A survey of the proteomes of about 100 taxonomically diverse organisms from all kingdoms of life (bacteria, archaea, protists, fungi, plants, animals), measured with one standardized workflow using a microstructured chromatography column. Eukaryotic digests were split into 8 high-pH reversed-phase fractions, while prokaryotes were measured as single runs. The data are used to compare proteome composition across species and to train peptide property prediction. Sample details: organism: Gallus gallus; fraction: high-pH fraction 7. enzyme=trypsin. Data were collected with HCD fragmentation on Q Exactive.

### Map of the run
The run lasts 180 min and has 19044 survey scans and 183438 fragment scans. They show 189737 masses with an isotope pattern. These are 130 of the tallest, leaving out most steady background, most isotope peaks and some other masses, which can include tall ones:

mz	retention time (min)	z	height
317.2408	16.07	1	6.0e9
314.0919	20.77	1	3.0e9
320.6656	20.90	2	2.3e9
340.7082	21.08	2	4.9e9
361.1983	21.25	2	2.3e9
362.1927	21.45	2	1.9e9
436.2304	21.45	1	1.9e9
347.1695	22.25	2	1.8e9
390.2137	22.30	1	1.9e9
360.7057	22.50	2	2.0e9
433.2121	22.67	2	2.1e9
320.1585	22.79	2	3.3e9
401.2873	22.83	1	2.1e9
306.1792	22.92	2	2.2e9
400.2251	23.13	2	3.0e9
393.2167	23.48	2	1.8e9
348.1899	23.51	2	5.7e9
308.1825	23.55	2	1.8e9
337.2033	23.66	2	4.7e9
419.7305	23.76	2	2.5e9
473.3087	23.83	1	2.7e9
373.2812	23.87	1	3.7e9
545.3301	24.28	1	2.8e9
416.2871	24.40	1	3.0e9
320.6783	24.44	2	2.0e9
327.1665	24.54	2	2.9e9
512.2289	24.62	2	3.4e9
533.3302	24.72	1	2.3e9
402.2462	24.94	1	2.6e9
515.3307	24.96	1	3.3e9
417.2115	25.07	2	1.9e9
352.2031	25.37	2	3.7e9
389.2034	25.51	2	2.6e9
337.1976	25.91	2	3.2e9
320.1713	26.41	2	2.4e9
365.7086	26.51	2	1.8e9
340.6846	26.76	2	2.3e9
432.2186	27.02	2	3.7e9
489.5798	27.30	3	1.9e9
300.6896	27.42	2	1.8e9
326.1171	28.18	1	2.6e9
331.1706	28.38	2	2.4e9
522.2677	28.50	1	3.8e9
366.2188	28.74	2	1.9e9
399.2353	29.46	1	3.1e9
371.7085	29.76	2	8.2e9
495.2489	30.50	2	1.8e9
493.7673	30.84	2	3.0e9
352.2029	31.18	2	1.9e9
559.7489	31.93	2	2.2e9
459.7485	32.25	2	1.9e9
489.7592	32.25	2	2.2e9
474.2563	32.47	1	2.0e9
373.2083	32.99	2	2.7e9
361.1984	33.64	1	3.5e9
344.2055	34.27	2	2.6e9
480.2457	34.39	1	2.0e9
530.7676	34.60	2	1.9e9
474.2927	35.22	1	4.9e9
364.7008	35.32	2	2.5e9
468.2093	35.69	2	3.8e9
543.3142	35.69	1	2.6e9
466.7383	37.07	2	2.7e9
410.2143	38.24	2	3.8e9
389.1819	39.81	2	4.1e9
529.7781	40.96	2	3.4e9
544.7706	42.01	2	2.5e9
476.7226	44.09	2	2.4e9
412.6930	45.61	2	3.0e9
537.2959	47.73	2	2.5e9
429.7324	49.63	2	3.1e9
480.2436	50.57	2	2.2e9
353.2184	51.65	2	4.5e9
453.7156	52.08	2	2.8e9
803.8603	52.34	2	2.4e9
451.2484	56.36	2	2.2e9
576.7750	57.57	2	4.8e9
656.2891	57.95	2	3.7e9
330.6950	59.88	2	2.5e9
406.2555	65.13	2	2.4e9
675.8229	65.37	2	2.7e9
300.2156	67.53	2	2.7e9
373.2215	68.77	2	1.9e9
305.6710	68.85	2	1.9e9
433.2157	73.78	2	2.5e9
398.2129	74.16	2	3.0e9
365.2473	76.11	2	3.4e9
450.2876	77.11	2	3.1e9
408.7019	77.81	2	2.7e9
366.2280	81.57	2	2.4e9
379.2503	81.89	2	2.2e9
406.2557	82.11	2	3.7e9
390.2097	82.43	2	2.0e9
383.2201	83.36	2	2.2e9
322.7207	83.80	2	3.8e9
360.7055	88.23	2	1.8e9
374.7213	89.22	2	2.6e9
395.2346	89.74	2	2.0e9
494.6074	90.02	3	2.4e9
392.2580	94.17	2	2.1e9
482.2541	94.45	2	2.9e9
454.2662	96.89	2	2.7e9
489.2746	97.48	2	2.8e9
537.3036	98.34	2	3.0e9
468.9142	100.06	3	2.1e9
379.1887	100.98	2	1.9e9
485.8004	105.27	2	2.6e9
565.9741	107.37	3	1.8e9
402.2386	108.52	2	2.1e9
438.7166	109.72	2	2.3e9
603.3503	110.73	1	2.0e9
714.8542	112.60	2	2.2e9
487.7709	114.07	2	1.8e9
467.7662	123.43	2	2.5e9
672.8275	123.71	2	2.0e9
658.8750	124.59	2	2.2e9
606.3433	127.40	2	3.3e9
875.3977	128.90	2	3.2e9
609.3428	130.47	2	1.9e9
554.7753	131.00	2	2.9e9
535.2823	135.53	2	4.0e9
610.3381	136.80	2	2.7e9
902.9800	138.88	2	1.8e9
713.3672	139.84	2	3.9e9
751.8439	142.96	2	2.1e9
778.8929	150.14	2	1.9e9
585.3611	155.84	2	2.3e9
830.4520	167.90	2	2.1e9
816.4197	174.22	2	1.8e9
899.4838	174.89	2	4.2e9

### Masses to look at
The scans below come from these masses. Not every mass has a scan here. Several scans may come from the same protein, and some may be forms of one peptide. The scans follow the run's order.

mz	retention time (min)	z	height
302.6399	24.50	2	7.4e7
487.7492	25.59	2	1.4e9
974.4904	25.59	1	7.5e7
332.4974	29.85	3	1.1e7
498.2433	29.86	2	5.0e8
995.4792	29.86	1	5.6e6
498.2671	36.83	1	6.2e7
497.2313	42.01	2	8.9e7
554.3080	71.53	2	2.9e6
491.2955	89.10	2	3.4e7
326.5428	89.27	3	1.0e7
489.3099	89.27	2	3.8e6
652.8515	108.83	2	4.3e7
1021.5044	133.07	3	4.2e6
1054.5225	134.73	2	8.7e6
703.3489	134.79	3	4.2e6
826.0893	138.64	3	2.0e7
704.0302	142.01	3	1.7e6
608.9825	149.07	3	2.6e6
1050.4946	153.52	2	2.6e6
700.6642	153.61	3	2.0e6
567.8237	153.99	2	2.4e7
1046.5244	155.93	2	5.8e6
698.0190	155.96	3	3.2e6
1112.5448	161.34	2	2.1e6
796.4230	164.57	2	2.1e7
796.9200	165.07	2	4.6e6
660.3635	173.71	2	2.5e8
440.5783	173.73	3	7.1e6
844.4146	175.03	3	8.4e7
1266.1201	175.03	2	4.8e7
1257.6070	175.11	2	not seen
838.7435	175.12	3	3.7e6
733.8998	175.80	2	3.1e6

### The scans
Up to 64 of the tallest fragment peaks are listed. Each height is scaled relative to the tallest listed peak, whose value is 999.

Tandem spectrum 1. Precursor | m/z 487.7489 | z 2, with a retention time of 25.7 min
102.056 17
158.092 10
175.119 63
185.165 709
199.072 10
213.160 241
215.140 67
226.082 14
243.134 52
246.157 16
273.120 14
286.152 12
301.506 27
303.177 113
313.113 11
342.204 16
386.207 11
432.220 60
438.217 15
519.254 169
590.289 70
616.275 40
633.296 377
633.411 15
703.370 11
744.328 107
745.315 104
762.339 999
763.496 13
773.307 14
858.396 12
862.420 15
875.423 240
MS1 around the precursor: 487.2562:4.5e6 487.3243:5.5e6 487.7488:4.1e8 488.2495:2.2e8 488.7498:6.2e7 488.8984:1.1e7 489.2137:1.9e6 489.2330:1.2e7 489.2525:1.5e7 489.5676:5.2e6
Peak annotations: 175.119 = y1 | 246.157 = y2 | 303.177 = y3 | 432.220 = y4 | 519.254 = y5 | 633.296 = y6 | 762.339 = y7 | 875.423 = y8 | 438.217 = y8++ | 213.160 = b2 | 342.204 = b3 | 158.092 = y1-NH3 | 286.152 = y3-NH3 | 616.275 = y6-NH3 | 744.328 = y7-H2O | 745.315 = y7-NH3 | 858.396 = y8-NH3 | 185.165 = a2 | 215.140 = internal LE-CO | 243.134 = internal LE | 102.056 = imm(E)
Sequence: VLENSEGAR, high
Protein: Stress-70 protein, mitochondrial (HSPA9, Q5ZM98)

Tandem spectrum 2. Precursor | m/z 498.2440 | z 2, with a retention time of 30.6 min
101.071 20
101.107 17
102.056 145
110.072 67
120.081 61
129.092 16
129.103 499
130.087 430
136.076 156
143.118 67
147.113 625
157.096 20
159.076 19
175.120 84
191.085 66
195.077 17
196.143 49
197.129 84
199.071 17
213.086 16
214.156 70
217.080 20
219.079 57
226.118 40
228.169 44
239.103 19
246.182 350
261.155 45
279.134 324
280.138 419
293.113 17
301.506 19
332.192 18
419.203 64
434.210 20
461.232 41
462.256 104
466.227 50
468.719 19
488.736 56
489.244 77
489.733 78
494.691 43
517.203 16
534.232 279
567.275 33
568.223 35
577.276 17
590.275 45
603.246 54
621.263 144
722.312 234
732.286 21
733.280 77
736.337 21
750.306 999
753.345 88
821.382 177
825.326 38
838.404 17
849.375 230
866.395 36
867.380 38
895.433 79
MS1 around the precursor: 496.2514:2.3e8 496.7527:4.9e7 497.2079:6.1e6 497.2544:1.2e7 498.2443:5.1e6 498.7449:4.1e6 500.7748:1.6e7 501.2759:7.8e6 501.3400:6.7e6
Peak annotations: 147.113 = y1 | 246.182 = y2 | 462.256 = y4 | 419.203 = b3 | 534.232 = b4 | 621.263 = b5 | 750.306 = b6 | 849.375 = b7 | 129.103 = y1-H2O | 130.087 = y1-NH3 | 228.169 = y2-H2O | 280.138 = y5-H2O++ | 517.203 = b4-NH3 | 733.280 = b6-NH3 | 722.312 = a6 | 821.382 = a7 | 489.733 = precursor-NH3++ | 199.071 = internal SE-H2O | 217.080 = internal SE | 101.107 = imm(K) | 102.056 = imm(E) | 120.081 = imm(F)
Sequence: RFDDSEVK, high
Protein: Stress-70 protein, mitochondrial (HSPA9, Q5ZM98)

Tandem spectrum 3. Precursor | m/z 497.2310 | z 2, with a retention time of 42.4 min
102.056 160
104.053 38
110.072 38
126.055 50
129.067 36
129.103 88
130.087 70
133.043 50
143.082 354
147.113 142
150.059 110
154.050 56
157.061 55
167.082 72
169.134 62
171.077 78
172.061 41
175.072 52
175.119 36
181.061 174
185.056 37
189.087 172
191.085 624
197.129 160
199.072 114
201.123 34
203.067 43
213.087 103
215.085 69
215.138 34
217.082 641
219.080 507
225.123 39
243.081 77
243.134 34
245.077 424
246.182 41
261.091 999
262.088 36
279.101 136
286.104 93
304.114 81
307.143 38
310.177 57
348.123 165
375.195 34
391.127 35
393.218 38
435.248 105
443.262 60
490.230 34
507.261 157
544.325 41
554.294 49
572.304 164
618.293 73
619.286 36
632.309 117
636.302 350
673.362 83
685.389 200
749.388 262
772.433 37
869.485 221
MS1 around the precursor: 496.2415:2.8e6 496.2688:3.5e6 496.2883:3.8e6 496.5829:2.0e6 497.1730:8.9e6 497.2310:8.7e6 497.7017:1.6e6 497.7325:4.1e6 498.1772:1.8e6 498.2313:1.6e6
Peak annotations: 147.113 = y1 | 246.182 = y2 | 393.218 = y3 | 507.261 = y4 | 636.302 = y5 | 749.388 = y6 | 375.195 = y6++ | 245.077 = b2 | 129.103 = y1-H2O | 130.087 = y1-NH3 | 443.262 = y4-CH4SO | 490.230 = y4-NH3 | 572.304 = y5-CH4SO | 618.293 = y5-H2O | 685.389 = y6-CH4SO | 217.082 = a2 | 391.127 = internal ENM[Oxidation] | 102.056 = imm(E) | 104.053 = imm(M)
Sequence: DEIENM[Oxidation]VK, high
Protein: Stress-70 protein, mitochondrial (HSPA9, Q5ZM98)

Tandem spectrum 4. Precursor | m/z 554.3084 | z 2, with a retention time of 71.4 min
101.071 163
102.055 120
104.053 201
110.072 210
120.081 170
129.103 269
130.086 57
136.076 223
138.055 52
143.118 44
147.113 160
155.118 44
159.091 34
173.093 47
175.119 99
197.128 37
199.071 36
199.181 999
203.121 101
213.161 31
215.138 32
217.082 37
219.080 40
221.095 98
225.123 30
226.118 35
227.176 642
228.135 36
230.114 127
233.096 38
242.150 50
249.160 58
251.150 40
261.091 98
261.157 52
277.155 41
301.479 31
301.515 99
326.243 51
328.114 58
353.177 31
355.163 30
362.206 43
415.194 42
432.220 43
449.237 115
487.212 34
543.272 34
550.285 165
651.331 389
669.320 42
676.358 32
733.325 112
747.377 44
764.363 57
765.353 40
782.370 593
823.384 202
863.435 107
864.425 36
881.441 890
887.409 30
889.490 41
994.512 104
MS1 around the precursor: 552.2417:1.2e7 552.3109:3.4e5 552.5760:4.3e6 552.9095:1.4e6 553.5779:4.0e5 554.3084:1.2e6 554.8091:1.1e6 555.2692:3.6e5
Peak annotations: 147.113 = y1 | 261.157 = y2 | 362.206 = y3 | 449.237 = y4 | 550.285 = y5 | 651.331 = y6 | 782.370 = y7 | 881.441 = y8 | 227.176 = b2 | 326.243 = b3 | 129.103 = y1-H2O | 130.086 = y1-NH3 | 764.363 = y7-H2O | 765.353 = y7-NH3 | 863.435 = y8-H2O | 864.425 = y8-NH3 | 432.220 = y8-H2O++ | 199.181 = a2 | 213.161 = internal IV | 233.096 = internal MT | 104.053 = imm(M)
Sequence: LIVMTTSTNK, high
Protein: Kinetochore associated 1 (KNTC1, A0A8V1A857)

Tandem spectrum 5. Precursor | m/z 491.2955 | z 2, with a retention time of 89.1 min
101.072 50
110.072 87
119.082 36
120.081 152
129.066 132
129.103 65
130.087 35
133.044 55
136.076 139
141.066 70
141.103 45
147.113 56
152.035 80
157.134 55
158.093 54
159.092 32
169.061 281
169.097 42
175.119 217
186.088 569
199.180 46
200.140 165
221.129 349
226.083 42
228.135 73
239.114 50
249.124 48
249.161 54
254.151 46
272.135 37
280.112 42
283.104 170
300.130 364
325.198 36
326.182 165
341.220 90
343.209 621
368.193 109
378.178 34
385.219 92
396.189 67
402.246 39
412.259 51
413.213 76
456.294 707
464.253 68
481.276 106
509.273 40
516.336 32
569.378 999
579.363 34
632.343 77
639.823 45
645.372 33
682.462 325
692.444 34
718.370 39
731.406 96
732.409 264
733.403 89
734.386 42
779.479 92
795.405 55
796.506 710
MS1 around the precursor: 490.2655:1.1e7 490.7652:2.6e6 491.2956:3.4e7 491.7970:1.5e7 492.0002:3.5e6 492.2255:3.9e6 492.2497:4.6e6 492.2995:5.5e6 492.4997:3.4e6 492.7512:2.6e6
Peak annotations: 175.119 = y1 | 343.209 = y3 | 456.294 = y4 | 569.378 = y5 | 682.462 = y6 | 796.506 = y7 | 186.088 = b2 | 300.130 = b3 | 413.213 = b4 | 325.198 = y3-H2O | 326.182 = y3-NH3 | 779.479 = y7-NH3 | 169.061 = b2-NH3 | 283.104 = b3-NH3 | 396.189 = b4-NH3 | 509.273 = b5-NH3 | 158.093 = a2 | 272.135 = a3 | 385.219 = a4 | 141.103 = internal PA-CO | 169.097 = internal PA | 200.140 = internal NL-CO | 228.135 = internal NL | 341.220 = internal NLL | 101.072 = imm(Q)
Sequence: GQNLLLPAR, high
Protein: Kinetochore associated 1 (KNTC1, A0A8V1A857)

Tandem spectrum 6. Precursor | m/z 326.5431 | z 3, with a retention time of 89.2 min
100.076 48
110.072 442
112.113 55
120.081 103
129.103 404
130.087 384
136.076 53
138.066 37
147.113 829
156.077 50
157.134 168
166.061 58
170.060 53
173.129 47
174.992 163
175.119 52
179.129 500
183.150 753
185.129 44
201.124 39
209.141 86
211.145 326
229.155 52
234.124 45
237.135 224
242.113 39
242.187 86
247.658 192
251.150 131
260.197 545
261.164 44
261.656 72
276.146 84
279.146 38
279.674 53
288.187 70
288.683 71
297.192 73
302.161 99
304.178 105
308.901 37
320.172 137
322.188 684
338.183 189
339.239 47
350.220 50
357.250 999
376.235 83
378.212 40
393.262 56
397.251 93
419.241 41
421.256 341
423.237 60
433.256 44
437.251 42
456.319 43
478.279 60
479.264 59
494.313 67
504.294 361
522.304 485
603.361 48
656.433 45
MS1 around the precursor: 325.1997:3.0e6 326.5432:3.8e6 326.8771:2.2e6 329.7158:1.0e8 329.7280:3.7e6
Peak annotations: 147.113 = y1 | 260.197 = y2 | 357.250 = y3 | 179.129 = y3++ | 456.319 = y4 | 656.433 = y6 | 397.251 = y7++ | 185.129 = b2 | 322.188 = b3 | 421.256 = b4 | 522.304 = b5 | 261.656 = b5++ | 129.103 = y1-H2O | 130.087 = y1-NH3 | 242.187 = y2-H2O | 339.239 = y3-H2O | 304.178 = b3-H2O | 504.294 = b5-H2O | 603.361 = b6-H2O | 157.134 = a2 | 393.262 = a4 | 494.313 = a5 | 173.129 = internal VT-CO | 183.150 = internal PL-CO | 201.124 = internal VT | 209.141 = internal HV-CO | 211.145 = internal PL | 237.135 = internal HV | 251.150 = internal IH | 320.172 = internal HVT-H2O | 338.183 = internal HVT | 350.220 = internal IHV | 437.251 = internal HVTV | 110.072 = imm(H)
Sequence: AIHVTVPLK, high
Protein: Kinetochore associated 1 (KNTC1, A0A8V1A857)

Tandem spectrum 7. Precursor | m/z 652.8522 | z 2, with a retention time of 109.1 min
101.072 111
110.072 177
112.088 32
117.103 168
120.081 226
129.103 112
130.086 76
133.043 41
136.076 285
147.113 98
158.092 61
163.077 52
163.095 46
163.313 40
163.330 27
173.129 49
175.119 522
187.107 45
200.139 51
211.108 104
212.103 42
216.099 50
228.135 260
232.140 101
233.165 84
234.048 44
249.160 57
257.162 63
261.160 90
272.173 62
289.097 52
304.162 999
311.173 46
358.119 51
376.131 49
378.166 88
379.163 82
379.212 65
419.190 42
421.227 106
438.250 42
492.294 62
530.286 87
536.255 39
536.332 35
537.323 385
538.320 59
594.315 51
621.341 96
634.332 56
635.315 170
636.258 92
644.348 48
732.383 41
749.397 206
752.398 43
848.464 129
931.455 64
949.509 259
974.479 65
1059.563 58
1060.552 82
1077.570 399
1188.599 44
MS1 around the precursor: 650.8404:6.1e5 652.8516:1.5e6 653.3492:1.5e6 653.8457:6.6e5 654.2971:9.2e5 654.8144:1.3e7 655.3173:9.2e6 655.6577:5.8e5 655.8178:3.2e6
Peak annotations: nothing assigned
Sequence: no confident match

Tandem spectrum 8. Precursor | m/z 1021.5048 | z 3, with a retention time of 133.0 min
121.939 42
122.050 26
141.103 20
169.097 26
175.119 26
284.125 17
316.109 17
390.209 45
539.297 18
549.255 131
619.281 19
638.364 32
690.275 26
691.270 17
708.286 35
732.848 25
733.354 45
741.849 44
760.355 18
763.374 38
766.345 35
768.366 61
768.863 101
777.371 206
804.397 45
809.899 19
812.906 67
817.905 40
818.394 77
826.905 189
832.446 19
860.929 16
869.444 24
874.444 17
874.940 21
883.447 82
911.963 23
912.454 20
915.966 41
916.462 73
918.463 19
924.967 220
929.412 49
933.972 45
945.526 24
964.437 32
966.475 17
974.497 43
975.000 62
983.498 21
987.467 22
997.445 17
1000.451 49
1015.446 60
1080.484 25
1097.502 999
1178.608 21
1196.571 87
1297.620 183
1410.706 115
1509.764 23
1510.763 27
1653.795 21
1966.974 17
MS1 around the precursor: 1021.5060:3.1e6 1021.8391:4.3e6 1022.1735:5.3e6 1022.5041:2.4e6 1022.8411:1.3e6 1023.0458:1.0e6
Peak annotations: 175.119 = y1 | 390.209 = y3 | 619.281 = y5 | 766.345 = y6 | 929.412 = y7 | 1000.451 = y8 | 1097.502 = y9 | 549.255 = y9++ | 1196.571 = y10 | 1297.620 = y11 | 1410.706 = y12 | 1509.764 = y13 | 708.286 = b6 | 1015.446 = b9 | 741.849 = b13++ | 777.371 = b14++ | 826.905 = b15++ | 883.447 = b16++ | 933.972 = b17++ | 983.498 = b18++ | 1080.484 = y9-NH3 | 284.125 = b3-H2O | 690.275 = b6-H2O | 997.445 = b9-H2O | 732.848 = b13-H2O++ | 768.366 = b14-H2O++ | 768.863 = b14-NH3++ | 817.905 = b15-H2O++ | 818.394 = b15-NH3++ | 874.444 = b16-H2O++ | 874.940 = b16-NH3++ | 924.967 = b17-H2O++ | 974.497 = b18-H2O++ | 975.000 = b18-NH3++ | 141.103 = internal PA-CO | 169.097 = internal PA | 539.297 = internal PAK[Carbamidomethyl]NA | 638.364 = internal PAK[Carbamidomethyl]NAV | 733.354 = b13-H2O++ 13C | 1510.763 = y13 13C
Sequence: ETAENYLGHPAK[Carbamidomethyl]NAVITVPAYFNDSQR, medium
Protein: Stress-70 protein, mitochondrial (HSPA9, Q5ZM98), if the peptide is right

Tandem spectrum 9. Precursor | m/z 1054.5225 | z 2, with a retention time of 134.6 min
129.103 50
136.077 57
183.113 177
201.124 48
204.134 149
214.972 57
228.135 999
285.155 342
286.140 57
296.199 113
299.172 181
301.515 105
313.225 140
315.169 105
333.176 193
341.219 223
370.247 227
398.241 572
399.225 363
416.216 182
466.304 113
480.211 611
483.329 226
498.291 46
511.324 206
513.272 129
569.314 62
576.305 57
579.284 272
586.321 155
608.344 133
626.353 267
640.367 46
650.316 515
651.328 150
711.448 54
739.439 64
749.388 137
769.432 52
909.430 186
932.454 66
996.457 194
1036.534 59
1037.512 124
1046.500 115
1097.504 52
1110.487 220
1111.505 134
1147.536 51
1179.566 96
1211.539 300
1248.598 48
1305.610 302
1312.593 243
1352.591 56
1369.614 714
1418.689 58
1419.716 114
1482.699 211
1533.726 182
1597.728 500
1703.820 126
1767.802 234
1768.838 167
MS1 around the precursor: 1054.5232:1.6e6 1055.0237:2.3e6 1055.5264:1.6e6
Peak annotations: 204.134 = y2 | 333.176 = y3 | 480.211 = y4 | 579.284 = y5 | 650.316 = y6 | 749.388 = y7 | 909.430 = y8 | 996.457 = y9 | 1110.487 = y10 | 1211.539 = y11 | 1312.593 = y12 | 1369.614 = y13 | 1482.699 = y14 | 1597.728 = y15 | 1767.802 = y17 | 228.135 = b3 | 341.219 = b4 | 398.241 = b5 | 511.324 = b6 | 626.353 = b7 | 739.439 = b8 | 129.103 = y1-H2O | 315.169 = y3-H2O | 416.216 = y4-CH4SO | 586.321 = y6-CH4SO | 1046.500 = y10-CH4SO | 1248.598 = y12-CH4SO | 1305.610 = y13-CH4SO | 1352.591 = y13-NH3 | 1418.689 = y14-CH4SO | 1533.726 = y15-CH4SO | 1703.820 = y17-CH4SO | 932.454 = y18-NH3++ | 608.344 = b7-H2O | 313.225 = a4 | 370.247 = a5 | 483.329 = a6 | 286.140 = internal GID | 399.225 = internal IGID
Sequence: GAVIGIDLGTTNSC[Carbamidomethyl]VAVM[Oxidation]EGK, high
Protein: Stress-70 protein, mitochondrial (HSPA9, Q5ZM98)

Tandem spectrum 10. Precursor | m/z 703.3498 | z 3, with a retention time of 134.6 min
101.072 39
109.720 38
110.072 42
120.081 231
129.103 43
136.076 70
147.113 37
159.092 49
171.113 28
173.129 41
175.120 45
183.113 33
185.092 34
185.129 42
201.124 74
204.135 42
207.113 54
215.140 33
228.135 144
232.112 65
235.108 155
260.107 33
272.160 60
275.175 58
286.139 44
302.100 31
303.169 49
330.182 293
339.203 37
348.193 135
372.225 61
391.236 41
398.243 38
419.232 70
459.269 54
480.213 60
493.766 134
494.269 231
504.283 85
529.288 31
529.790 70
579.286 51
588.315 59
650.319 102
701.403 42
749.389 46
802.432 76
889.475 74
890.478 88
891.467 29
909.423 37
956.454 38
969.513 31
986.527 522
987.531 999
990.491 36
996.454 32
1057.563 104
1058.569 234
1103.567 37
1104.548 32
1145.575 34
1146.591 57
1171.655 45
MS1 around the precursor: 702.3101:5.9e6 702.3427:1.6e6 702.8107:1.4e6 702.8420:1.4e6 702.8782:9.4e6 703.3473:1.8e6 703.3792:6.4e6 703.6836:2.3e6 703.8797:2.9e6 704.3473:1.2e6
Same neutral mass as scan 9, at another charge and at about the same time. The peaks in common include scan 9's b5, y2, y4, y5, y6, y7, y8 and y9.
Peak annotations: 147.113 = y1 | 204.135 = y2 | 480.213 = y4 | 579.286 = y5 | 650.319 = y6 | 749.389 = y7 | 909.423 = y8 | 996.454 = y9 | 990.491 = y19++ | 228.135 = b3 | 398.243 = b5 | 129.103 = y1-H2O | 101.072 = a2
Sequence: GAVIGIDLGTTNSC[Carbamidomethyl]VAVM[Oxidation]EGK, fairly high
Protein: Stress-70 protein, mitochondrial (HSPA9, Q5ZM98)
Probably mixed in: FSIAPSTLELNGR (2+, m/z 702.88): 175.120 = y1 | 235.108 = b2 | 348.193 = b3 | 419.232 = b4 | 459.269 = y4 | 588.315 = y5 | 889.475 = y8 | 986.527 = y9 | 1057.563 = y10

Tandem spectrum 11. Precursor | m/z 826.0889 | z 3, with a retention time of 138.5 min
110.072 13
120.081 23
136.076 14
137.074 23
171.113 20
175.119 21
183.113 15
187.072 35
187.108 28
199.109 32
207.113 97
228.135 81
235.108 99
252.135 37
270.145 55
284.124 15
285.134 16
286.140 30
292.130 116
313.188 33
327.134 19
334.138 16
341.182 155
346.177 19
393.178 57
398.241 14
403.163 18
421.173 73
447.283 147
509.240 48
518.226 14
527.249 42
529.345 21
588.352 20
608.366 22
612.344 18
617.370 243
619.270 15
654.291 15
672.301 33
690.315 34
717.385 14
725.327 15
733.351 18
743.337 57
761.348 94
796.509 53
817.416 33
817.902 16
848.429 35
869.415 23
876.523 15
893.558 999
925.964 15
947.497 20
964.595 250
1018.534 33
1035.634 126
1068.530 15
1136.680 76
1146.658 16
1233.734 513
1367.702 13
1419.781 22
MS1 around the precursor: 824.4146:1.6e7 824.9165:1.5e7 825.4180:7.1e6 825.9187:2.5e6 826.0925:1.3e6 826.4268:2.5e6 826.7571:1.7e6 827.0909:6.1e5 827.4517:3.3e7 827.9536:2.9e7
Peak annotations: 588.352 = y5 | 717.385 = y6 | 848.429 = y7 | 947.497 = y8 | 1018.534 = y9 | 869.415 = y16++ | 925.964 = y17++ | 1068.530 = y20++ | 228.135 = b3 | 398.241 = b5
Sequence: GAVIGIDLGTTNSC[Carbamidomethyl]VAVMEGK[Carbamidomethyl]QAK, very low; alternatively GAVIGIDLGTTNSC[Carbamidomethyl]VAVMEGKQAK[Carbamidomethyl], very low
Protein: Stress-70 protein, mitochondrial (HSPA9, Q5ZM98), if the peptide is right

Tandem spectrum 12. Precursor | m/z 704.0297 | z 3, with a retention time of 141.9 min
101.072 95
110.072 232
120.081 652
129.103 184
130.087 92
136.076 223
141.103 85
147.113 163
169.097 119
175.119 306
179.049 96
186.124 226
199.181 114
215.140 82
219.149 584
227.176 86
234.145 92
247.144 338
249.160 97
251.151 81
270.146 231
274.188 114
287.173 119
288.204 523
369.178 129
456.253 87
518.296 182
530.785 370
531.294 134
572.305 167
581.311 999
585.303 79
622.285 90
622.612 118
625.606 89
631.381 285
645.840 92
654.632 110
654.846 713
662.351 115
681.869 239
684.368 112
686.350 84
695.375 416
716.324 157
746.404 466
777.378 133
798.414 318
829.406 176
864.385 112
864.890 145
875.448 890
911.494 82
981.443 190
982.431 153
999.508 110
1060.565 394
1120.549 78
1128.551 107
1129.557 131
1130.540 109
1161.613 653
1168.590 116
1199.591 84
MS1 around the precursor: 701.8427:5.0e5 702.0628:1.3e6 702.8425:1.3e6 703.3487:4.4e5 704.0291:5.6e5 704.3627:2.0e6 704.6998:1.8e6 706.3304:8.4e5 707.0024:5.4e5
Peak annotations: 147.113 = y1 | 234.145 = y2 | 716.324 = y6 | 829.406 = y7 | 999.508 = y9 | 1128.551 = y10 | 1199.591 = y11 | 585.303 = b5 | 684.368 = b6 | 798.414 = b7 | 911.494 = b8 | 456.253 = b8++ | 1168.590 = b11 | 129.103 = y1-H2O | 130.087 = y1-NH3 | 110.072 = imm(H) | 1129.557 = y10 13C
Sequence: ERVEAVNLAEGIIHDTESK, fairly high
Protein: Stress-70 protein, mitochondrial (HSPA9, Q5ZM98)

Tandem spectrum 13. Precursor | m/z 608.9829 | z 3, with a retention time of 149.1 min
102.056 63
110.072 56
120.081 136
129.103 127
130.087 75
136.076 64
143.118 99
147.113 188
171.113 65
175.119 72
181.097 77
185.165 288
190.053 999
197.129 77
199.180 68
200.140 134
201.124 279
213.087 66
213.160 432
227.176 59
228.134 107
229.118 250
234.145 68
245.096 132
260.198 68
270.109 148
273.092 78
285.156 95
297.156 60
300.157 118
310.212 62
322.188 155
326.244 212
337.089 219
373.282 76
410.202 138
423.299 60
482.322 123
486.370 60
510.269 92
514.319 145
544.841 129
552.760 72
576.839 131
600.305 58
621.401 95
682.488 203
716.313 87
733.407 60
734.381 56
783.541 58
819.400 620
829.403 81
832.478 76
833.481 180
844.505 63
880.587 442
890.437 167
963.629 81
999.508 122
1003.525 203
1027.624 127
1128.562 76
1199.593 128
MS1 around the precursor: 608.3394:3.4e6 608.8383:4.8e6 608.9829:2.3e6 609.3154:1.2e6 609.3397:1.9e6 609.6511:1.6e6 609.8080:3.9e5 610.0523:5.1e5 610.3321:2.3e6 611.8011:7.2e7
Compared with scan 12, the neutral mass is about 285.14 Da lighter. The peaks in common include that scan's y1, y2, y6, y7, y9, y10 and y11. Shifted by that mass: scan 12's b5 to 300.157 (b3 here).
Peak annotations: 147.113 = y1 | 234.145 = y2 | 716.313 = y6 | 829.403 = y7 | 999.508 = y9 | 1128.562 = y10 | 1199.593 = y11 | 600.305 = y11++ | 229.118 = b2 | 300.157 = b3 | 129.103 = y1-H2O | 130.087 = y1-NH3 | 201.124 = a2 | 102.056 = imm(E) | 110.072 = imm(H)
Sequence: VEAVNLAEGIIHDTESK, high
Protein: Stress-70 protein, mitochondrial (HSPA9, Q5ZM98)
Probably mixed in: VLLAPLGDDFR (2+, m/z 608.34): 175.119 = y1 | 213.160 = b2 | 322.188 = y2 | 326.244 = b3 | 819.400 = y7 | 890.437 = y8 | 1003.525 = y9

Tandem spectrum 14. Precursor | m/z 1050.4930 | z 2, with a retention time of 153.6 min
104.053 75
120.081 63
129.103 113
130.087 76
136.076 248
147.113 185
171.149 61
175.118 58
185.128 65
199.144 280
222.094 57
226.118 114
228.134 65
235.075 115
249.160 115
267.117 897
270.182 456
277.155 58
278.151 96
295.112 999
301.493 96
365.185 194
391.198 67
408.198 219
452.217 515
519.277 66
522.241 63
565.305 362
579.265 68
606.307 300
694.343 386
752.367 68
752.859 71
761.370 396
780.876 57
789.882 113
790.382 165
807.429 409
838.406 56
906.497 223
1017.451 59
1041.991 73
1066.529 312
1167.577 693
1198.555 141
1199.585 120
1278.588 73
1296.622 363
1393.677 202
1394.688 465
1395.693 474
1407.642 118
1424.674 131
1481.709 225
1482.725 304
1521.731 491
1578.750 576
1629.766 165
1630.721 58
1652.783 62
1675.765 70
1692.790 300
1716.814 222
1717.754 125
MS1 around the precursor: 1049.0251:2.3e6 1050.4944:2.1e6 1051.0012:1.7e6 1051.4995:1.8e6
Peak annotations: 147.113 = y1 | 278.151 = y2 | 365.185 = y3 | 452.217 = y4 | 565.305 = y5 | 694.343 = y6 | 807.429 = y7 | 906.497 = y8 | 1066.529 = y9 | 1167.577 = y10 | 1296.622 = y11 | 1424.674 = y12 | 1521.731 = y13 | 761.370 = y13++ | 1578.750 = y14 | 789.882 = y14++ | 1692.790 = y15 | 295.112 = b2 | 408.198 = b3 | 522.241 = b4 | 579.265 = b5 | 129.103 = y1-H2O | 130.087 = y1-NH3 | 1407.642 = y12-NH3 | 752.367 = y13-H2O++ | 752.859 = y13-NH3++ | 780.876 = y14-H2O++ | 1675.765 = y15-NH3 | 267.117 = a2 | 1041.991 = precursor-NH3++ | 226.118 = internal PQ | 228.134 = internal LN | 249.160 = internal YL-CO | 277.155 = internal YL | 391.198 = internal YLN | 104.053 = imm(M) | 136.076 = imm(Y) | 790.382 = y14++ 13C
Sequence: MYLNGPQETC[Carbamidomethyl]VLELSSMK, high
Protein: Kinetochore associated 1 (KNTC1, A0A8V1A857)

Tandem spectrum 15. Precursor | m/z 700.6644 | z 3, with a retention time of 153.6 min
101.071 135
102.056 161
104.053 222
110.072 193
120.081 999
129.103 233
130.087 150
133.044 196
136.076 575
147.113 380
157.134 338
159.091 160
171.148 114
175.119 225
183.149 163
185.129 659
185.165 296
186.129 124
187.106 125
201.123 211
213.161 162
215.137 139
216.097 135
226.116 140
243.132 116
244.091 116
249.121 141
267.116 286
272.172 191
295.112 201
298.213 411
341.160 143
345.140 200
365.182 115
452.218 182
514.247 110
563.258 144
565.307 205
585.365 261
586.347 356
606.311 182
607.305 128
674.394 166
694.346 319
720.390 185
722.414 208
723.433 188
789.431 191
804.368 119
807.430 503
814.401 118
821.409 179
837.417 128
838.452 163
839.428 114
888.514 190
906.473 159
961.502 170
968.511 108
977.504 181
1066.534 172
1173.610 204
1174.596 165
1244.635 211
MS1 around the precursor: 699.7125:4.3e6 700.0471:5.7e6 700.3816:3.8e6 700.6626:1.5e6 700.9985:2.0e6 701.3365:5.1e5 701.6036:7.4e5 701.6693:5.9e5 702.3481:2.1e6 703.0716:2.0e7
Same neutral mass as scan 14, in a different charge state and at about the same time. Shared peaks include that scan's b2, y1, y3, y4, y5, y6, y7 and y9.
Peak annotations: 147.113 = y1 | 365.182 = y3 | 452.218 = y4 | 565.307 = y5 | 694.346 = y6 | 807.430 = y7 | 1066.534 = y9 | 295.112 = b2 | 804.368 = b7 | 129.103 = y1-H2O | 130.087 = y1-NH3 | 267.116 = a2 | 101.071 = imm(Q) | 102.056 = imm(E) | 104.053 = imm(M) | 133.044 = imm(C(cam)) | 136.076 = imm(Y)
Sequence: MYLNGPQETC[Carbamidomethyl]VLELSSMK, high
Protein: Kinetochore associated 1 (KNTC1, A0A8V1A857)

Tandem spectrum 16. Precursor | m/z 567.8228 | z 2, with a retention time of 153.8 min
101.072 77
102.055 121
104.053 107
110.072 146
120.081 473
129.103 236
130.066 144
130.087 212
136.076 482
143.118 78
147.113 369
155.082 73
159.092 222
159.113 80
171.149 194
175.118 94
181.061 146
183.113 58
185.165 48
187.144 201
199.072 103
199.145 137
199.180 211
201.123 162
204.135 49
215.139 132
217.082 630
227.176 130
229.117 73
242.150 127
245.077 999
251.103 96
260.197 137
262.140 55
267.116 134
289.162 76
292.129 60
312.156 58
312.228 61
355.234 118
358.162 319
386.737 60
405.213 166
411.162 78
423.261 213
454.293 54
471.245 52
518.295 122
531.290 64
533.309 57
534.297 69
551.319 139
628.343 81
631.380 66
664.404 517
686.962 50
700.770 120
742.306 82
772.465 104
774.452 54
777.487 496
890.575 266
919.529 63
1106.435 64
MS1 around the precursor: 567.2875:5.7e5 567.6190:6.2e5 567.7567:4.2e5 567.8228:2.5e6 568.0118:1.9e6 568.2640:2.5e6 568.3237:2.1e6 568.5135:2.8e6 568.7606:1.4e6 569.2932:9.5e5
Peak annotations: 147.113 = y1 | 260.197 = y2 | 423.261 = y3 | 551.319 = y4 | 664.404 = y5 | 777.487 = y6 | 890.575 = y7 | 245.077 = b2 | 358.162 = b3 | 471.245 = b4 | 129.103 = y1-H2O | 130.087 = y1-NH3 | 533.309 = y4-H2O | 534.297 = y4-NH3 | 217.082 = a2 | 199.180 = internal LL-CO | 227.176 = internal LL | 242.150 = internal LQ | 292.129 = internal QY | 355.234 = internal LLQ | 405.213 = internal LQY | 518.295 = internal LLQY | 101.072 = imm(Q) | 102.055 = imm(E) | 136.076 = imm(Y)
Sequence: DELLLQYIK, high
Protein: Kinetochore associated 1 (KNTC1, A0A8V1A857)

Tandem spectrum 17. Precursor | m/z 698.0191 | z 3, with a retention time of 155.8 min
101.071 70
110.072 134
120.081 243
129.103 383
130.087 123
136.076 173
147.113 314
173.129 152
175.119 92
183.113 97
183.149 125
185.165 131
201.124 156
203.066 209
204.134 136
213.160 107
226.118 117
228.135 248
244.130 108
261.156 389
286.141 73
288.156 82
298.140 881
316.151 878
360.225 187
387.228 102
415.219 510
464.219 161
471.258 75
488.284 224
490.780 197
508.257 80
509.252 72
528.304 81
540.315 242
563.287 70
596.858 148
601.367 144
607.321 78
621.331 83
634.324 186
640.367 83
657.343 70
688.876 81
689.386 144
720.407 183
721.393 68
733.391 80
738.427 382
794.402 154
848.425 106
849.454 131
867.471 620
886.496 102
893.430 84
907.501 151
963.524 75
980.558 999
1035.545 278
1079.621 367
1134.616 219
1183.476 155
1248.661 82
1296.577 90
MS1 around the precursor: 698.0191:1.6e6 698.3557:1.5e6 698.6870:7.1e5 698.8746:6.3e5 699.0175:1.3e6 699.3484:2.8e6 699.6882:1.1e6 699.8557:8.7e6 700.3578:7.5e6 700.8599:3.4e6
Against scan 10, this peptide measures about 15.99 Da lighter. Shared peaks include that scan's b3, y1 and y2. Shifted by that mass: scan 10's y4 to 464.219, y5 to 563.287, y6 to 634.324, y7 to 733.391, y8 to 893.430.
Peak annotations: 147.113 = y1 | 204.134 = y2 | 464.219 = y4 | 563.287 = y5 | 634.324 = y6 | 733.391 = y7 | 893.430 = y8 | 1296.577 = y12 | 228.135 = b3 | 129.103 = y1-H2O | 130.087 = y1-NH3 | 316.151 = y3-NH3 | 101.071 = a2 | 286.141 = internal GID
Sequence: GAVIGIDLGTTNSC[Carbamidomethyl]VAVMEGK, fairly high
Protein: Stress-70 protein, mitochondrial (HSPA9, Q5ZM98)

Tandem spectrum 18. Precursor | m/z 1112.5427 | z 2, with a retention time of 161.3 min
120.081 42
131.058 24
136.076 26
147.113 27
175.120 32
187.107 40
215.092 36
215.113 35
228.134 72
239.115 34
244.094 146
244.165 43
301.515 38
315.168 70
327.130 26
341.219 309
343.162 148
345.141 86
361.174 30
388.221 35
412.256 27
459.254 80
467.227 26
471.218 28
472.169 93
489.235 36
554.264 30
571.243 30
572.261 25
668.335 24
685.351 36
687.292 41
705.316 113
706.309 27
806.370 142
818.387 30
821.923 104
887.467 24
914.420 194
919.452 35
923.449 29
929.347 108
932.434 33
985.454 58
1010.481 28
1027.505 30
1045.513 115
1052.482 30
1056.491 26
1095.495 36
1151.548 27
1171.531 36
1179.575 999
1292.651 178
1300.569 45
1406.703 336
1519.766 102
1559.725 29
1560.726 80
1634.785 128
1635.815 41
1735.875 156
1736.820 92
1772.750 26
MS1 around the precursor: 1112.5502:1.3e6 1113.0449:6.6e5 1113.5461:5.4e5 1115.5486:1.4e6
Peak annotations: 147.113 = y1 | 244.165 = y2 | 388.221 = y4 | 459.254 = y5 | 806.370 = y8 | 919.452 = y9 | 1179.575 = y11 | 1292.651 = y12 | 1406.703 = y13 | 1634.785 = y15 | 1735.875 = y16 | 361.174 = b4 | 489.235 = b5 | 705.316 = b7 | 818.387 = b8 | 932.434 = b9 | 1045.513 = b10 | 1519.766 = b14 | 923.449 = y17-H2O++ | 244.094 = b3-H2O | 343.162 = b4-H2O | 471.218 = b5-H2O | 572.261 = b6-H2O | 687.292 = b7-H2O | 914.420 = b9-H2O | 1027.505 = b10-H2O | 187.107 = internal SV | 228.134 = internal VQ | 315.168 = internal SVQ | 327.130 = internal QTD-H2O | 341.219 = internal INL | 345.141 = internal QTD | 136.076 = imm(Y)
Sequence: SSSVQTDINLPYLTMDASGPK, high
Protein: Stress-70 protein, mitochondrial (HSPA9, Q5ZM98)

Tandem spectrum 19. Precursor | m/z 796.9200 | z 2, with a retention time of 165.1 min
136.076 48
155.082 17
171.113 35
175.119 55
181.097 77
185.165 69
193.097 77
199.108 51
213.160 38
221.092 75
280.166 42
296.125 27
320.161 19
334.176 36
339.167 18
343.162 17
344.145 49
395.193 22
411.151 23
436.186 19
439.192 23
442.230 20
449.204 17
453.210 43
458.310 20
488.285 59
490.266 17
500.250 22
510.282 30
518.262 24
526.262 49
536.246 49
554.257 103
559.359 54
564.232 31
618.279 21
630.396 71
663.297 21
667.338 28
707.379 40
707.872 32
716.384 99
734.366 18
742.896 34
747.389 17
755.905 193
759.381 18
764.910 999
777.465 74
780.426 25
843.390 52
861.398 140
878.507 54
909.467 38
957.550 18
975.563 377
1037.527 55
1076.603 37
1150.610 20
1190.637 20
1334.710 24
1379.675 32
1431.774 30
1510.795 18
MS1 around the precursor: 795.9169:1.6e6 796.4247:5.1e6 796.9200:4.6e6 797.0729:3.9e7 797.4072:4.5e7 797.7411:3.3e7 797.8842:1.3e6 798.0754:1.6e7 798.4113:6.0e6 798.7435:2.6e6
Peak annotations: 175.119 = y1 | 667.338 = y5 | 780.426 = y6 | 909.467 = y7 | 1037.527 = y8 | 1150.610 = y9 | 1379.675 = y11 | 213.160 = b2 | 442.230 = b4 | 185.165 = a2 | 136.076 = imm(Y)
Sequence: LVNDLQELTDLYR at M+1, fairly high
Protein: Kinetochore associated 1 (KNTC1, A0A8V1A857)

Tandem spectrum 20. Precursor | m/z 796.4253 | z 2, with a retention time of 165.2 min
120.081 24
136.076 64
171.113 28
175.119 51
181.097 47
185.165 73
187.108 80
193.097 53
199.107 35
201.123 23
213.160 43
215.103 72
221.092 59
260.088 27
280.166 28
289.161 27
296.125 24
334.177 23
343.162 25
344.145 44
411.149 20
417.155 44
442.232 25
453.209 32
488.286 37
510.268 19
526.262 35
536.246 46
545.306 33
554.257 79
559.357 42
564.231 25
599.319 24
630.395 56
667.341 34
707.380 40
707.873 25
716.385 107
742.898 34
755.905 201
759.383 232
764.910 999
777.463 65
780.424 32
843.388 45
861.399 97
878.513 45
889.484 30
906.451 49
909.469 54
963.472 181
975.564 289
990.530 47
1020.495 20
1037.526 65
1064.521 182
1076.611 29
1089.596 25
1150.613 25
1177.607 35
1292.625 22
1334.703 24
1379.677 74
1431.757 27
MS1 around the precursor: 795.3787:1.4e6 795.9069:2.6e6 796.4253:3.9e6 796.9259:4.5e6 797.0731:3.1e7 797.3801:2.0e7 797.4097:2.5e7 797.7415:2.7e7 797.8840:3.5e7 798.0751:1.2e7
Peak annotations: 175.119 = y1 | 667.341 = y5 | 780.424 = y6 | 909.469 = y7 | 1037.526 = y8 | 1150.613 = y9 | 1379.677 = y11 | 213.160 = b2 | 442.232 = b4 | 1020.495 = y8-NH3 | 185.165 = a2 | 136.076 = imm(Y)
Sequence: LVNDLQELTDLYR, fairly high
Protein: Kinetochore associated 1 (KNTC1, A0A8V1A857)
Probably mixed in: DVSDLTGFPEMLGGR (2+, m/z 797.38): 215.103 = b2 | 289.161 = y3 | 759.383 = y7 | 906.451 = y8 | 963.472 = y9 | 1064.521 = y10 | 1177.607 = y11 | 1292.625 = y12

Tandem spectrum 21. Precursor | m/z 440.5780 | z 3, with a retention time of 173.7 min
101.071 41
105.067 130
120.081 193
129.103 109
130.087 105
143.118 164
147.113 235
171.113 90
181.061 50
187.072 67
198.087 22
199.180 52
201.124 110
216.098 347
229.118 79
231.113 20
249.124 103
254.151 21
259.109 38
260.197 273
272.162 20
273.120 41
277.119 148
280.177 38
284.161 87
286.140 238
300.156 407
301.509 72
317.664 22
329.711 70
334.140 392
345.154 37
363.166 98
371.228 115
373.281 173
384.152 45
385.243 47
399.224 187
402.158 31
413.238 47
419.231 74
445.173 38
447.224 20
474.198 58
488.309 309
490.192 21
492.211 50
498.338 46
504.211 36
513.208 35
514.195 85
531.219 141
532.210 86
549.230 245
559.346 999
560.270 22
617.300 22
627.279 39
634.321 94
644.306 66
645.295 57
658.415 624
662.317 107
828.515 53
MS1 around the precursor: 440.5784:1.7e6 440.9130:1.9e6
Peak annotations: 147.113 = y1 | 260.197 = y2 | 373.281 = y3 | 488.309 = y4 | 559.346 = y5 | 280.177 = y5++ | 658.415 = y6 | 329.711 = y6++ | 828.515 = y8 | 216.098 = b2 | 363.166 = b3 | 492.211 = b4 | 549.230 = b5 | 662.317 = b6 | 129.103 = y1-H2O | 130.087 = y1-NH3 | 198.087 = b2-H2O | 345.154 = b3-H2O | 474.198 = b4-H2O | 531.219 = b5-H2O | 532.210 = b5-NH3 | 644.306 = b6-H2O | 645.295 = b6-NH3 | 634.321 = a6 | 143.118 = internal GI-CO | 171.113 = internal GI | 187.072 = internal EG | 201.124 = internal DL-CO | 229.118 = internal DL | 249.124 = internal FE-CO | 259.109 = internal FE-H2O | 277.119 = internal FE | 286.140 = internal VAD | 300.156 = internal EGI | 334.140 = internal FEG | 399.224 = internal EGIV | 413.238 = internal ADLI | 447.224 = internal FEGI | 101.071 = imm(Q) | 120.081 = imm(F)
Sequence: SQFEGIVADLIK, high
Protein: Stress-70 protein, mitochondrial (HSPA9, Q5ZM98)

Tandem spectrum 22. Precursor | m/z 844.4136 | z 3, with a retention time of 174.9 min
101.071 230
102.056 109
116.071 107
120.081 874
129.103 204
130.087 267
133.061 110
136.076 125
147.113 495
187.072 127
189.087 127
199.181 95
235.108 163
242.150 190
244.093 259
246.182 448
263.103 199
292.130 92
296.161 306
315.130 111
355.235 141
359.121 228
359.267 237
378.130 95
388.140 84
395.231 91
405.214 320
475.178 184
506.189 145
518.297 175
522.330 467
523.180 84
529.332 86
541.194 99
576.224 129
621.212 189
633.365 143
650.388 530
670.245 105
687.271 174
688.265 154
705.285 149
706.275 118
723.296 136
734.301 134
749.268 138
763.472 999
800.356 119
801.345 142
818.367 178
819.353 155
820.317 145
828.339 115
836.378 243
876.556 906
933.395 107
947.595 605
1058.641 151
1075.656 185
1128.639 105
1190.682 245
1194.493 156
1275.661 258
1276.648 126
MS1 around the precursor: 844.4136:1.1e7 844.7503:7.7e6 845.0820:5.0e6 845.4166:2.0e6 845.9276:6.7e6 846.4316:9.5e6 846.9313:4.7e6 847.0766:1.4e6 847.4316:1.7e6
Peak annotations: 147.113 = y1 | 246.182 = y2 | 359.267 = y3 | 522.330 = y4 | 650.388 = y5 | 763.472 = y6 | 876.556 = y7 | 947.595 = y8 | 1075.656 = y9 | 1190.682 = y10 | 189.087 = b2 | 475.178 = b5 | 576.224 = b6 | 723.296 = b7 | 836.378 = b8 | 1194.493 = b12 | 129.103 = y1-H2O | 130.087 = y1-NH3 | 633.365 = y5-NH3 | 705.285 = b7-H2O | 706.275 = b7-NH3 | 818.367 = b8-H2O | 819.353 = b8-NH3 | 933.395 = b10-NH3 | 187.072 = internal GE | 235.108 = internal DF-CO | 242.150 = internal LQ | 244.093 = internal DQ | 263.103 = internal DF | 292.130 = internal QY | 315.130 = internal DQA | 355.235 = internal LLQ | 359.121 = internal GGED | 378.130 = internal DFD | 405.214 = internal LQY | 506.189 = internal DFDQ | 518.297 = internal LLQY | 101.071 = imm(Q) | 102.056 = imm(E) | 120.081 = imm(F) | 136.076 = imm(Y)
Sequence: STNGDTFLGGEDFDQALLQYIVK, high
Protein: Stress-70 protein, mitochondrial (HSPA9, Q5ZM98)

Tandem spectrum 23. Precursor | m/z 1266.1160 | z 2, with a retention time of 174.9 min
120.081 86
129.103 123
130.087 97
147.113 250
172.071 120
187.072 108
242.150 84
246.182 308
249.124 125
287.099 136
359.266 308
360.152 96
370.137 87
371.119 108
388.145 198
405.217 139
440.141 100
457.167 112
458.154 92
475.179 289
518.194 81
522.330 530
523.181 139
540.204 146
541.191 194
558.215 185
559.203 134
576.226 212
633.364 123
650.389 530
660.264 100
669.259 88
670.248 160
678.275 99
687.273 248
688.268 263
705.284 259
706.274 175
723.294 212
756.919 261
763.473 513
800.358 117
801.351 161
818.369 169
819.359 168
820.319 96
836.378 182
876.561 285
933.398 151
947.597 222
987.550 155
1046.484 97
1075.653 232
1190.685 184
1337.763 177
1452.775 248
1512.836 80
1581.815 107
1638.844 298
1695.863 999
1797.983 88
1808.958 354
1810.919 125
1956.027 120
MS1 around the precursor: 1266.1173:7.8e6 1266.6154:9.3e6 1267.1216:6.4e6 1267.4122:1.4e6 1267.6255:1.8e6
The same neutral mass as scan 22, in a different charge state and at about the same time. The peaks in common include that scan's y3, y4, y5, y6, y7, y8, y9 and y10.
Peak annotations: 147.113 = y1 | 246.182 = y2 | 359.266 = y3 | 522.330 = y4 | 650.389 = y5 | 763.473 = y6 | 876.561 = y7 | 947.597 = y8 | 1075.653 = y9 | 1190.685 = y10 | 1337.763 = y11 | 1452.775 = y12 | 1581.815 = y13 | 1638.844 = y14 | 1695.863 = y15 | 1808.958 = y16 | 1956.027 = y17 | 360.152 = b4 | 475.179 = b5 | 576.226 = b6 | 723.294 = b7 | 836.378 = b8 | 129.103 = y1-H2O | 130.087 = y1-NH3 | 633.364 = y5-NH3 | 457.167 = b5-H2O | 458.154 = b5-NH3 | 558.215 = b6-H2O | 559.203 = b6-NH3 | 705.284 = b7-H2O | 706.274 = b7-NH3 | 818.369 = b8-H2O | 819.359 = b8-NH3 | 933.398 = b10-NH3 | 172.071 = internal NG | 187.072 = internal GE | 242.150 = internal LQ | 249.124 = internal TF | 287.099 = internal NGD | 388.145 = internal TNGD | 405.217 = internal LQY | 120.081 = imm(F)
Sequence: STNGDTFLGGEDFDQALLQYIVK, high
Protein: Stress-70 protein, mitochondrial (HSPA9, Q5ZM98)

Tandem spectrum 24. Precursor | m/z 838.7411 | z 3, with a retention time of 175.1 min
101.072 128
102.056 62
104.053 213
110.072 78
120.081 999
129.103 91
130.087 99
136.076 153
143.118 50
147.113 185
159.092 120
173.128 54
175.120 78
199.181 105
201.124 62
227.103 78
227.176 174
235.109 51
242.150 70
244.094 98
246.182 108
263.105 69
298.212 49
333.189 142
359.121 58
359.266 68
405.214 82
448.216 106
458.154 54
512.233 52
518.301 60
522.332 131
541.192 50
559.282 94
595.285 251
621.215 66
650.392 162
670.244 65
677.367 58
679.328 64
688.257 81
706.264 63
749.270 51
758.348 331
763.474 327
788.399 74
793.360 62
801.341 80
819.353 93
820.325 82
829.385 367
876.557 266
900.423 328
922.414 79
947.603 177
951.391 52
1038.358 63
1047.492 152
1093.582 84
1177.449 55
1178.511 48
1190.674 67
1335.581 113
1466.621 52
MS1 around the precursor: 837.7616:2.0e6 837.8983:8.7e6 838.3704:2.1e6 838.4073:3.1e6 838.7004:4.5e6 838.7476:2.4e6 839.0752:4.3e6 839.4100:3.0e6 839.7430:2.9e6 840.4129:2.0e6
Compared with scan 23, this peptide measures about 17.02 Da lighter. The peaks in common include that scan's y2, y3, y4, y5, y6, y7, y8 and y10. Moved by the same mass: scan 23's b5 to 458.154, b7 to 706.264, b8 to 819.353.
Peak annotations: 147.113 = y1 | 246.182 = y2 | 359.266 = y3 | 522.332 = y4 | 650.392 = y5 | 763.474 = y6 | 876.557 = y7 | 947.603 = y8 | 1190.674 = y10 | 458.154 = b5 | 706.264 = b7 | 819.353 = b8 | 129.103 = y1-H2O | 130.087 = y1-NH3 | 541.192 = b6-H2O | 688.257 = b7-H2O | 801.341 = b8-H2O | 199.181 = internal LL-CO | 227.176 = internal LL | 235.109 = internal DF-CO | 242.150 = internal LQ | 244.094 = internal DQ | 263.105 = internal DF | 298.212 = internal ALL | 359.121 = internal GGED | 405.214 = internal LQY | 518.301 = internal LLQY | 101.072 = imm(Q) | 102.056 = imm(E) | 120.081 = imm(F) | 136.076 = imm(Y)
Sequence: STN[Ammonia-loss]GDTFLGGEDFDQALLQYIVK, medium
Protein: Stress-70 protein, mitochondrial (HSPA9, Q5ZM98), if the peptide is right

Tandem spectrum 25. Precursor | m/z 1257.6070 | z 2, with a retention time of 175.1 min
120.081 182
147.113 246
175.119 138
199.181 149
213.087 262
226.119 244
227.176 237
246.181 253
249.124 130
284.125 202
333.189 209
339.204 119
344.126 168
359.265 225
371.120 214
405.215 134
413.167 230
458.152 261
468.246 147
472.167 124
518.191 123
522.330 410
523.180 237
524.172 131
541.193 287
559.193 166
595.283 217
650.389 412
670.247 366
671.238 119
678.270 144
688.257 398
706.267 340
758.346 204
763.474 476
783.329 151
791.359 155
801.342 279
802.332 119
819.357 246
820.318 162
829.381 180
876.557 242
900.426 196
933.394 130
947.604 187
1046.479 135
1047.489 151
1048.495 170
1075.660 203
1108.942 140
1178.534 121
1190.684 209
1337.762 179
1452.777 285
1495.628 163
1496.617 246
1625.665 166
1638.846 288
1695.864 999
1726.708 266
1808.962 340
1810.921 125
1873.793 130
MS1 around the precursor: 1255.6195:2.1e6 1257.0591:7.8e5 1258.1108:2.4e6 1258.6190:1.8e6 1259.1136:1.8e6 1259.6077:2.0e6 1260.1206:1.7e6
Compared with scan 23, the neutral mass is about 17.02 Da lighter. Recurring here: scan 23's y8, y9, y10, y11, y12, y14, y15 and y16. Moved by the same mass: scan 23's b5 to 458.152, b7 to 706.267, b8 to 819.357.
Peak annotations: 147.113 = y1 | 246.181 = y2 | 359.265 = y3 | 522.330 = y4 | 650.389 = y5 | 763.474 = y6 | 876.557 = y7 | 947.604 = y8 | 1075.660 = y9 | 1190.684 = y10 | 1337.762 = y11 | 1452.777 = y12 | 1638.846 = y14 | 1695.864 = y15 | 1808.962 = y16 | 458.152 = b5 | 559.193 = b6 | 706.267 = b7 | 819.357 = b8 | 933.394 = b10 | 541.193 = b6-H2O | 688.257 = b7-H2O | 801.342 = b8-H2O | 802.332 = b8-NH3 | 791.359 = a8 | 199.181 = internal LL-CO | 227.176 = internal LL | 249.124 = internal TF | 371.120 = internal TN[Ammonia-loss]GD | 405.215 = internal LQY | 120.081 = imm(F)
Sequence: STN[Ammonia-loss]GDTFLGGEDFDQALLQYIVK, medium
Protein: Stress-70 protein, mitochondrial (HSPA9, Q5ZM98), if the peptide is right

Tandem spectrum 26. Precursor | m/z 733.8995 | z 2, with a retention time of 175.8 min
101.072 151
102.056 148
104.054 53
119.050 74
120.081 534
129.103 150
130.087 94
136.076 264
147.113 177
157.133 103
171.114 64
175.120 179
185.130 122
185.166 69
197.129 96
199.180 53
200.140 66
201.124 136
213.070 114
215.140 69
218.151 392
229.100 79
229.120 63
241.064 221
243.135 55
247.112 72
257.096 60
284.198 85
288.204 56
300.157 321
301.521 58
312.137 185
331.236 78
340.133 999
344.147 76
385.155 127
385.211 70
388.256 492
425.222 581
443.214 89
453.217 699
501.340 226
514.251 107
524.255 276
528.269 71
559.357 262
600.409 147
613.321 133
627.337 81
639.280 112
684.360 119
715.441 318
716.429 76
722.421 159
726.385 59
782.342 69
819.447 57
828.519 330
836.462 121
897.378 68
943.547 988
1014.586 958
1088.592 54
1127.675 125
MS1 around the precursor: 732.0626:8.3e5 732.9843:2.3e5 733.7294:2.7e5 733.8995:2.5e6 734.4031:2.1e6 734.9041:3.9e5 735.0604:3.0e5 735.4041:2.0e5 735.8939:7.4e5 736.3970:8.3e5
Peak annotations: 147.113 = y1 | 218.151 = y2 | 331.236 = y3 | 388.256 = y4 | 501.340 = y5 | 600.409 = y6 | 715.441 = y7 | 828.519 = y8 | 943.547 = y9 | 1014.586 = y10 | 1127.675 = y11 | 241.064 = b2 | 340.133 = b3 | 453.217 = b4 | 524.255 = b5 | 639.280 = b6 | 129.103 = y1-H2O | 130.087 = y1-NH3 | 200.140 = y2-H2O | 201.124 = y2-NH3 | 213.070 = a2 | 312.137 = a3 | 425.222 = a4 | 157.133 = internal LA-CO | 171.114 = internal IG | 185.130 = internal LA | 197.129 = internal PV | 229.120 = internal DL | 284.198 = internal VLA | 300.157 = internal LAD | 344.147 = internal DLD | 385.211 = internal DVIG | 443.214 = internal DLDV
Sequence: C[Pyro-carbamidomethyl]PVLADLDVIGIAK, medium
Protein: Kinetochore associated 1 (KNTC1, A0A8V1A857), if the peptide is right

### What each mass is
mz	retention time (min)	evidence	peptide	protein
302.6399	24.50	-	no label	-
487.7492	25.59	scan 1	VLENSEGAR	HSPA9
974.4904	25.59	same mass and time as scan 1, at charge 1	VLENSEGAR	HSPA9
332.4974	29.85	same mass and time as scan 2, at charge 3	RFDDSEVK	HSPA9
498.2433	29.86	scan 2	RFDDSEVK	HSPA9
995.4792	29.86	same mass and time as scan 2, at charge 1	RFDDSEVK	HSPA9
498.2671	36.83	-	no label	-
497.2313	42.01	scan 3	DEIENM[Oxidation]VK	HSPA9
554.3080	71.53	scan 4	LIVMTTSTNK	KNTC1
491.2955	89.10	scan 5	GQNLLLPAR	KNTC1
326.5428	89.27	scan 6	AIHVTVPLK	KNTC1
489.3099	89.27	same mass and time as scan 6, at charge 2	AIHVTVPLK	KNTC1
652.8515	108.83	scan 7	no label	-
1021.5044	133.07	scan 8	ETAENYLGHPAK[Carbamidomethyl]NAVITVPAYFNDSQR (uncertain)	HSPA9, if the peptide is right
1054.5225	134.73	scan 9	GAVIGIDLGTTNSC[Carbamidomethyl]VAVM[Oxidation]EGK	HSPA9
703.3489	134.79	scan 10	GAVIGIDLGTTNSC[Carbamidomethyl]VAVM[Oxidation]EGK	HSPA9
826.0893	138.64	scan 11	GAVIGIDLGTTNSC[Carbamidomethyl]VAVMEGK[Carbamidomethyl]QAK (only a guess)	HSPA9, if the peptide is right
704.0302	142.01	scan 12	ERVEAVNLAEGIIHDTESK	HSPA9
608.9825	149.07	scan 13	VEAVNLAEGIIHDTESK	HSPA9
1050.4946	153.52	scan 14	MYLNGPQETC[Carbamidomethyl]VLELSSMK	KNTC1
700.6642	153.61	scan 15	MYLNGPQETC[Carbamidomethyl]VLELSSMK	KNTC1
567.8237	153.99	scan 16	DELLLQYIK	KNTC1
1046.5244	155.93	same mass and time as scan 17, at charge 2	GAVIGIDLGTTNSC[Carbamidomethyl]VAVMEGK	HSPA9
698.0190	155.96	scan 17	GAVIGIDLGTTNSC[Carbamidomethyl]VAVMEGK	HSPA9
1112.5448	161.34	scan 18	SSSVQTDINLPYLTMDASGPK	HSPA9
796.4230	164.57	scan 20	LVNDLQELTDLYR	KNTC1
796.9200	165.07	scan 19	LVNDLQELTDLYR at M+1	KNTC1
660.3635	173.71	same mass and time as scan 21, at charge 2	SQFEGIVADLIK	HSPA9
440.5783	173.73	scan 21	SQFEGIVADLIK	HSPA9
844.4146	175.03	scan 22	STNGDTFLGGEDFDQALLQYIVK	HSPA9
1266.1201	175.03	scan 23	STNGDTFLGGEDFDQALLQYIVK	HSPA9
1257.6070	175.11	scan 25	STN[Ammonia-loss]GDTFLGGEDFDQALLQYIVK (uncertain)	HSPA9, if the peptide is right
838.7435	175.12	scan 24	STN[Ammonia-loss]GDTFLGGEDFDQALLQYIVK (uncertain)	HSPA9, if the peptide is right
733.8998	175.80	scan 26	C[Pyro-carbamidomethyl]PVLADLDVIGIAK (uncertain)	KNTC1, if the peptide is right

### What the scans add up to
- Scans 1, 2, 3, 9, 10, 12, 13, 17, 18, 21, 22 and 23: 9 peptides of Stress-70 protein, mitochondrial (HSPA9, Q5ZM98). These scans cover residues 55-75, 79-87, 129-136, 268-290, 322-342, 351-362, 558-565 and 579-597 of its 675 residues. Scans 8, 11, 24 and 25 may belong here too.
- Scans 4, 5, 6, 14, 15, 16, 19 and 20: 6 peptides of Kinetochore associated 1 (KNTC1, A0A8V1A857). These scans cover residues 321-330, 597-605, 694-706, 759-767, 1256-1264 and 2217-2234 of its 2235 residues. Scan 26 may belong here too.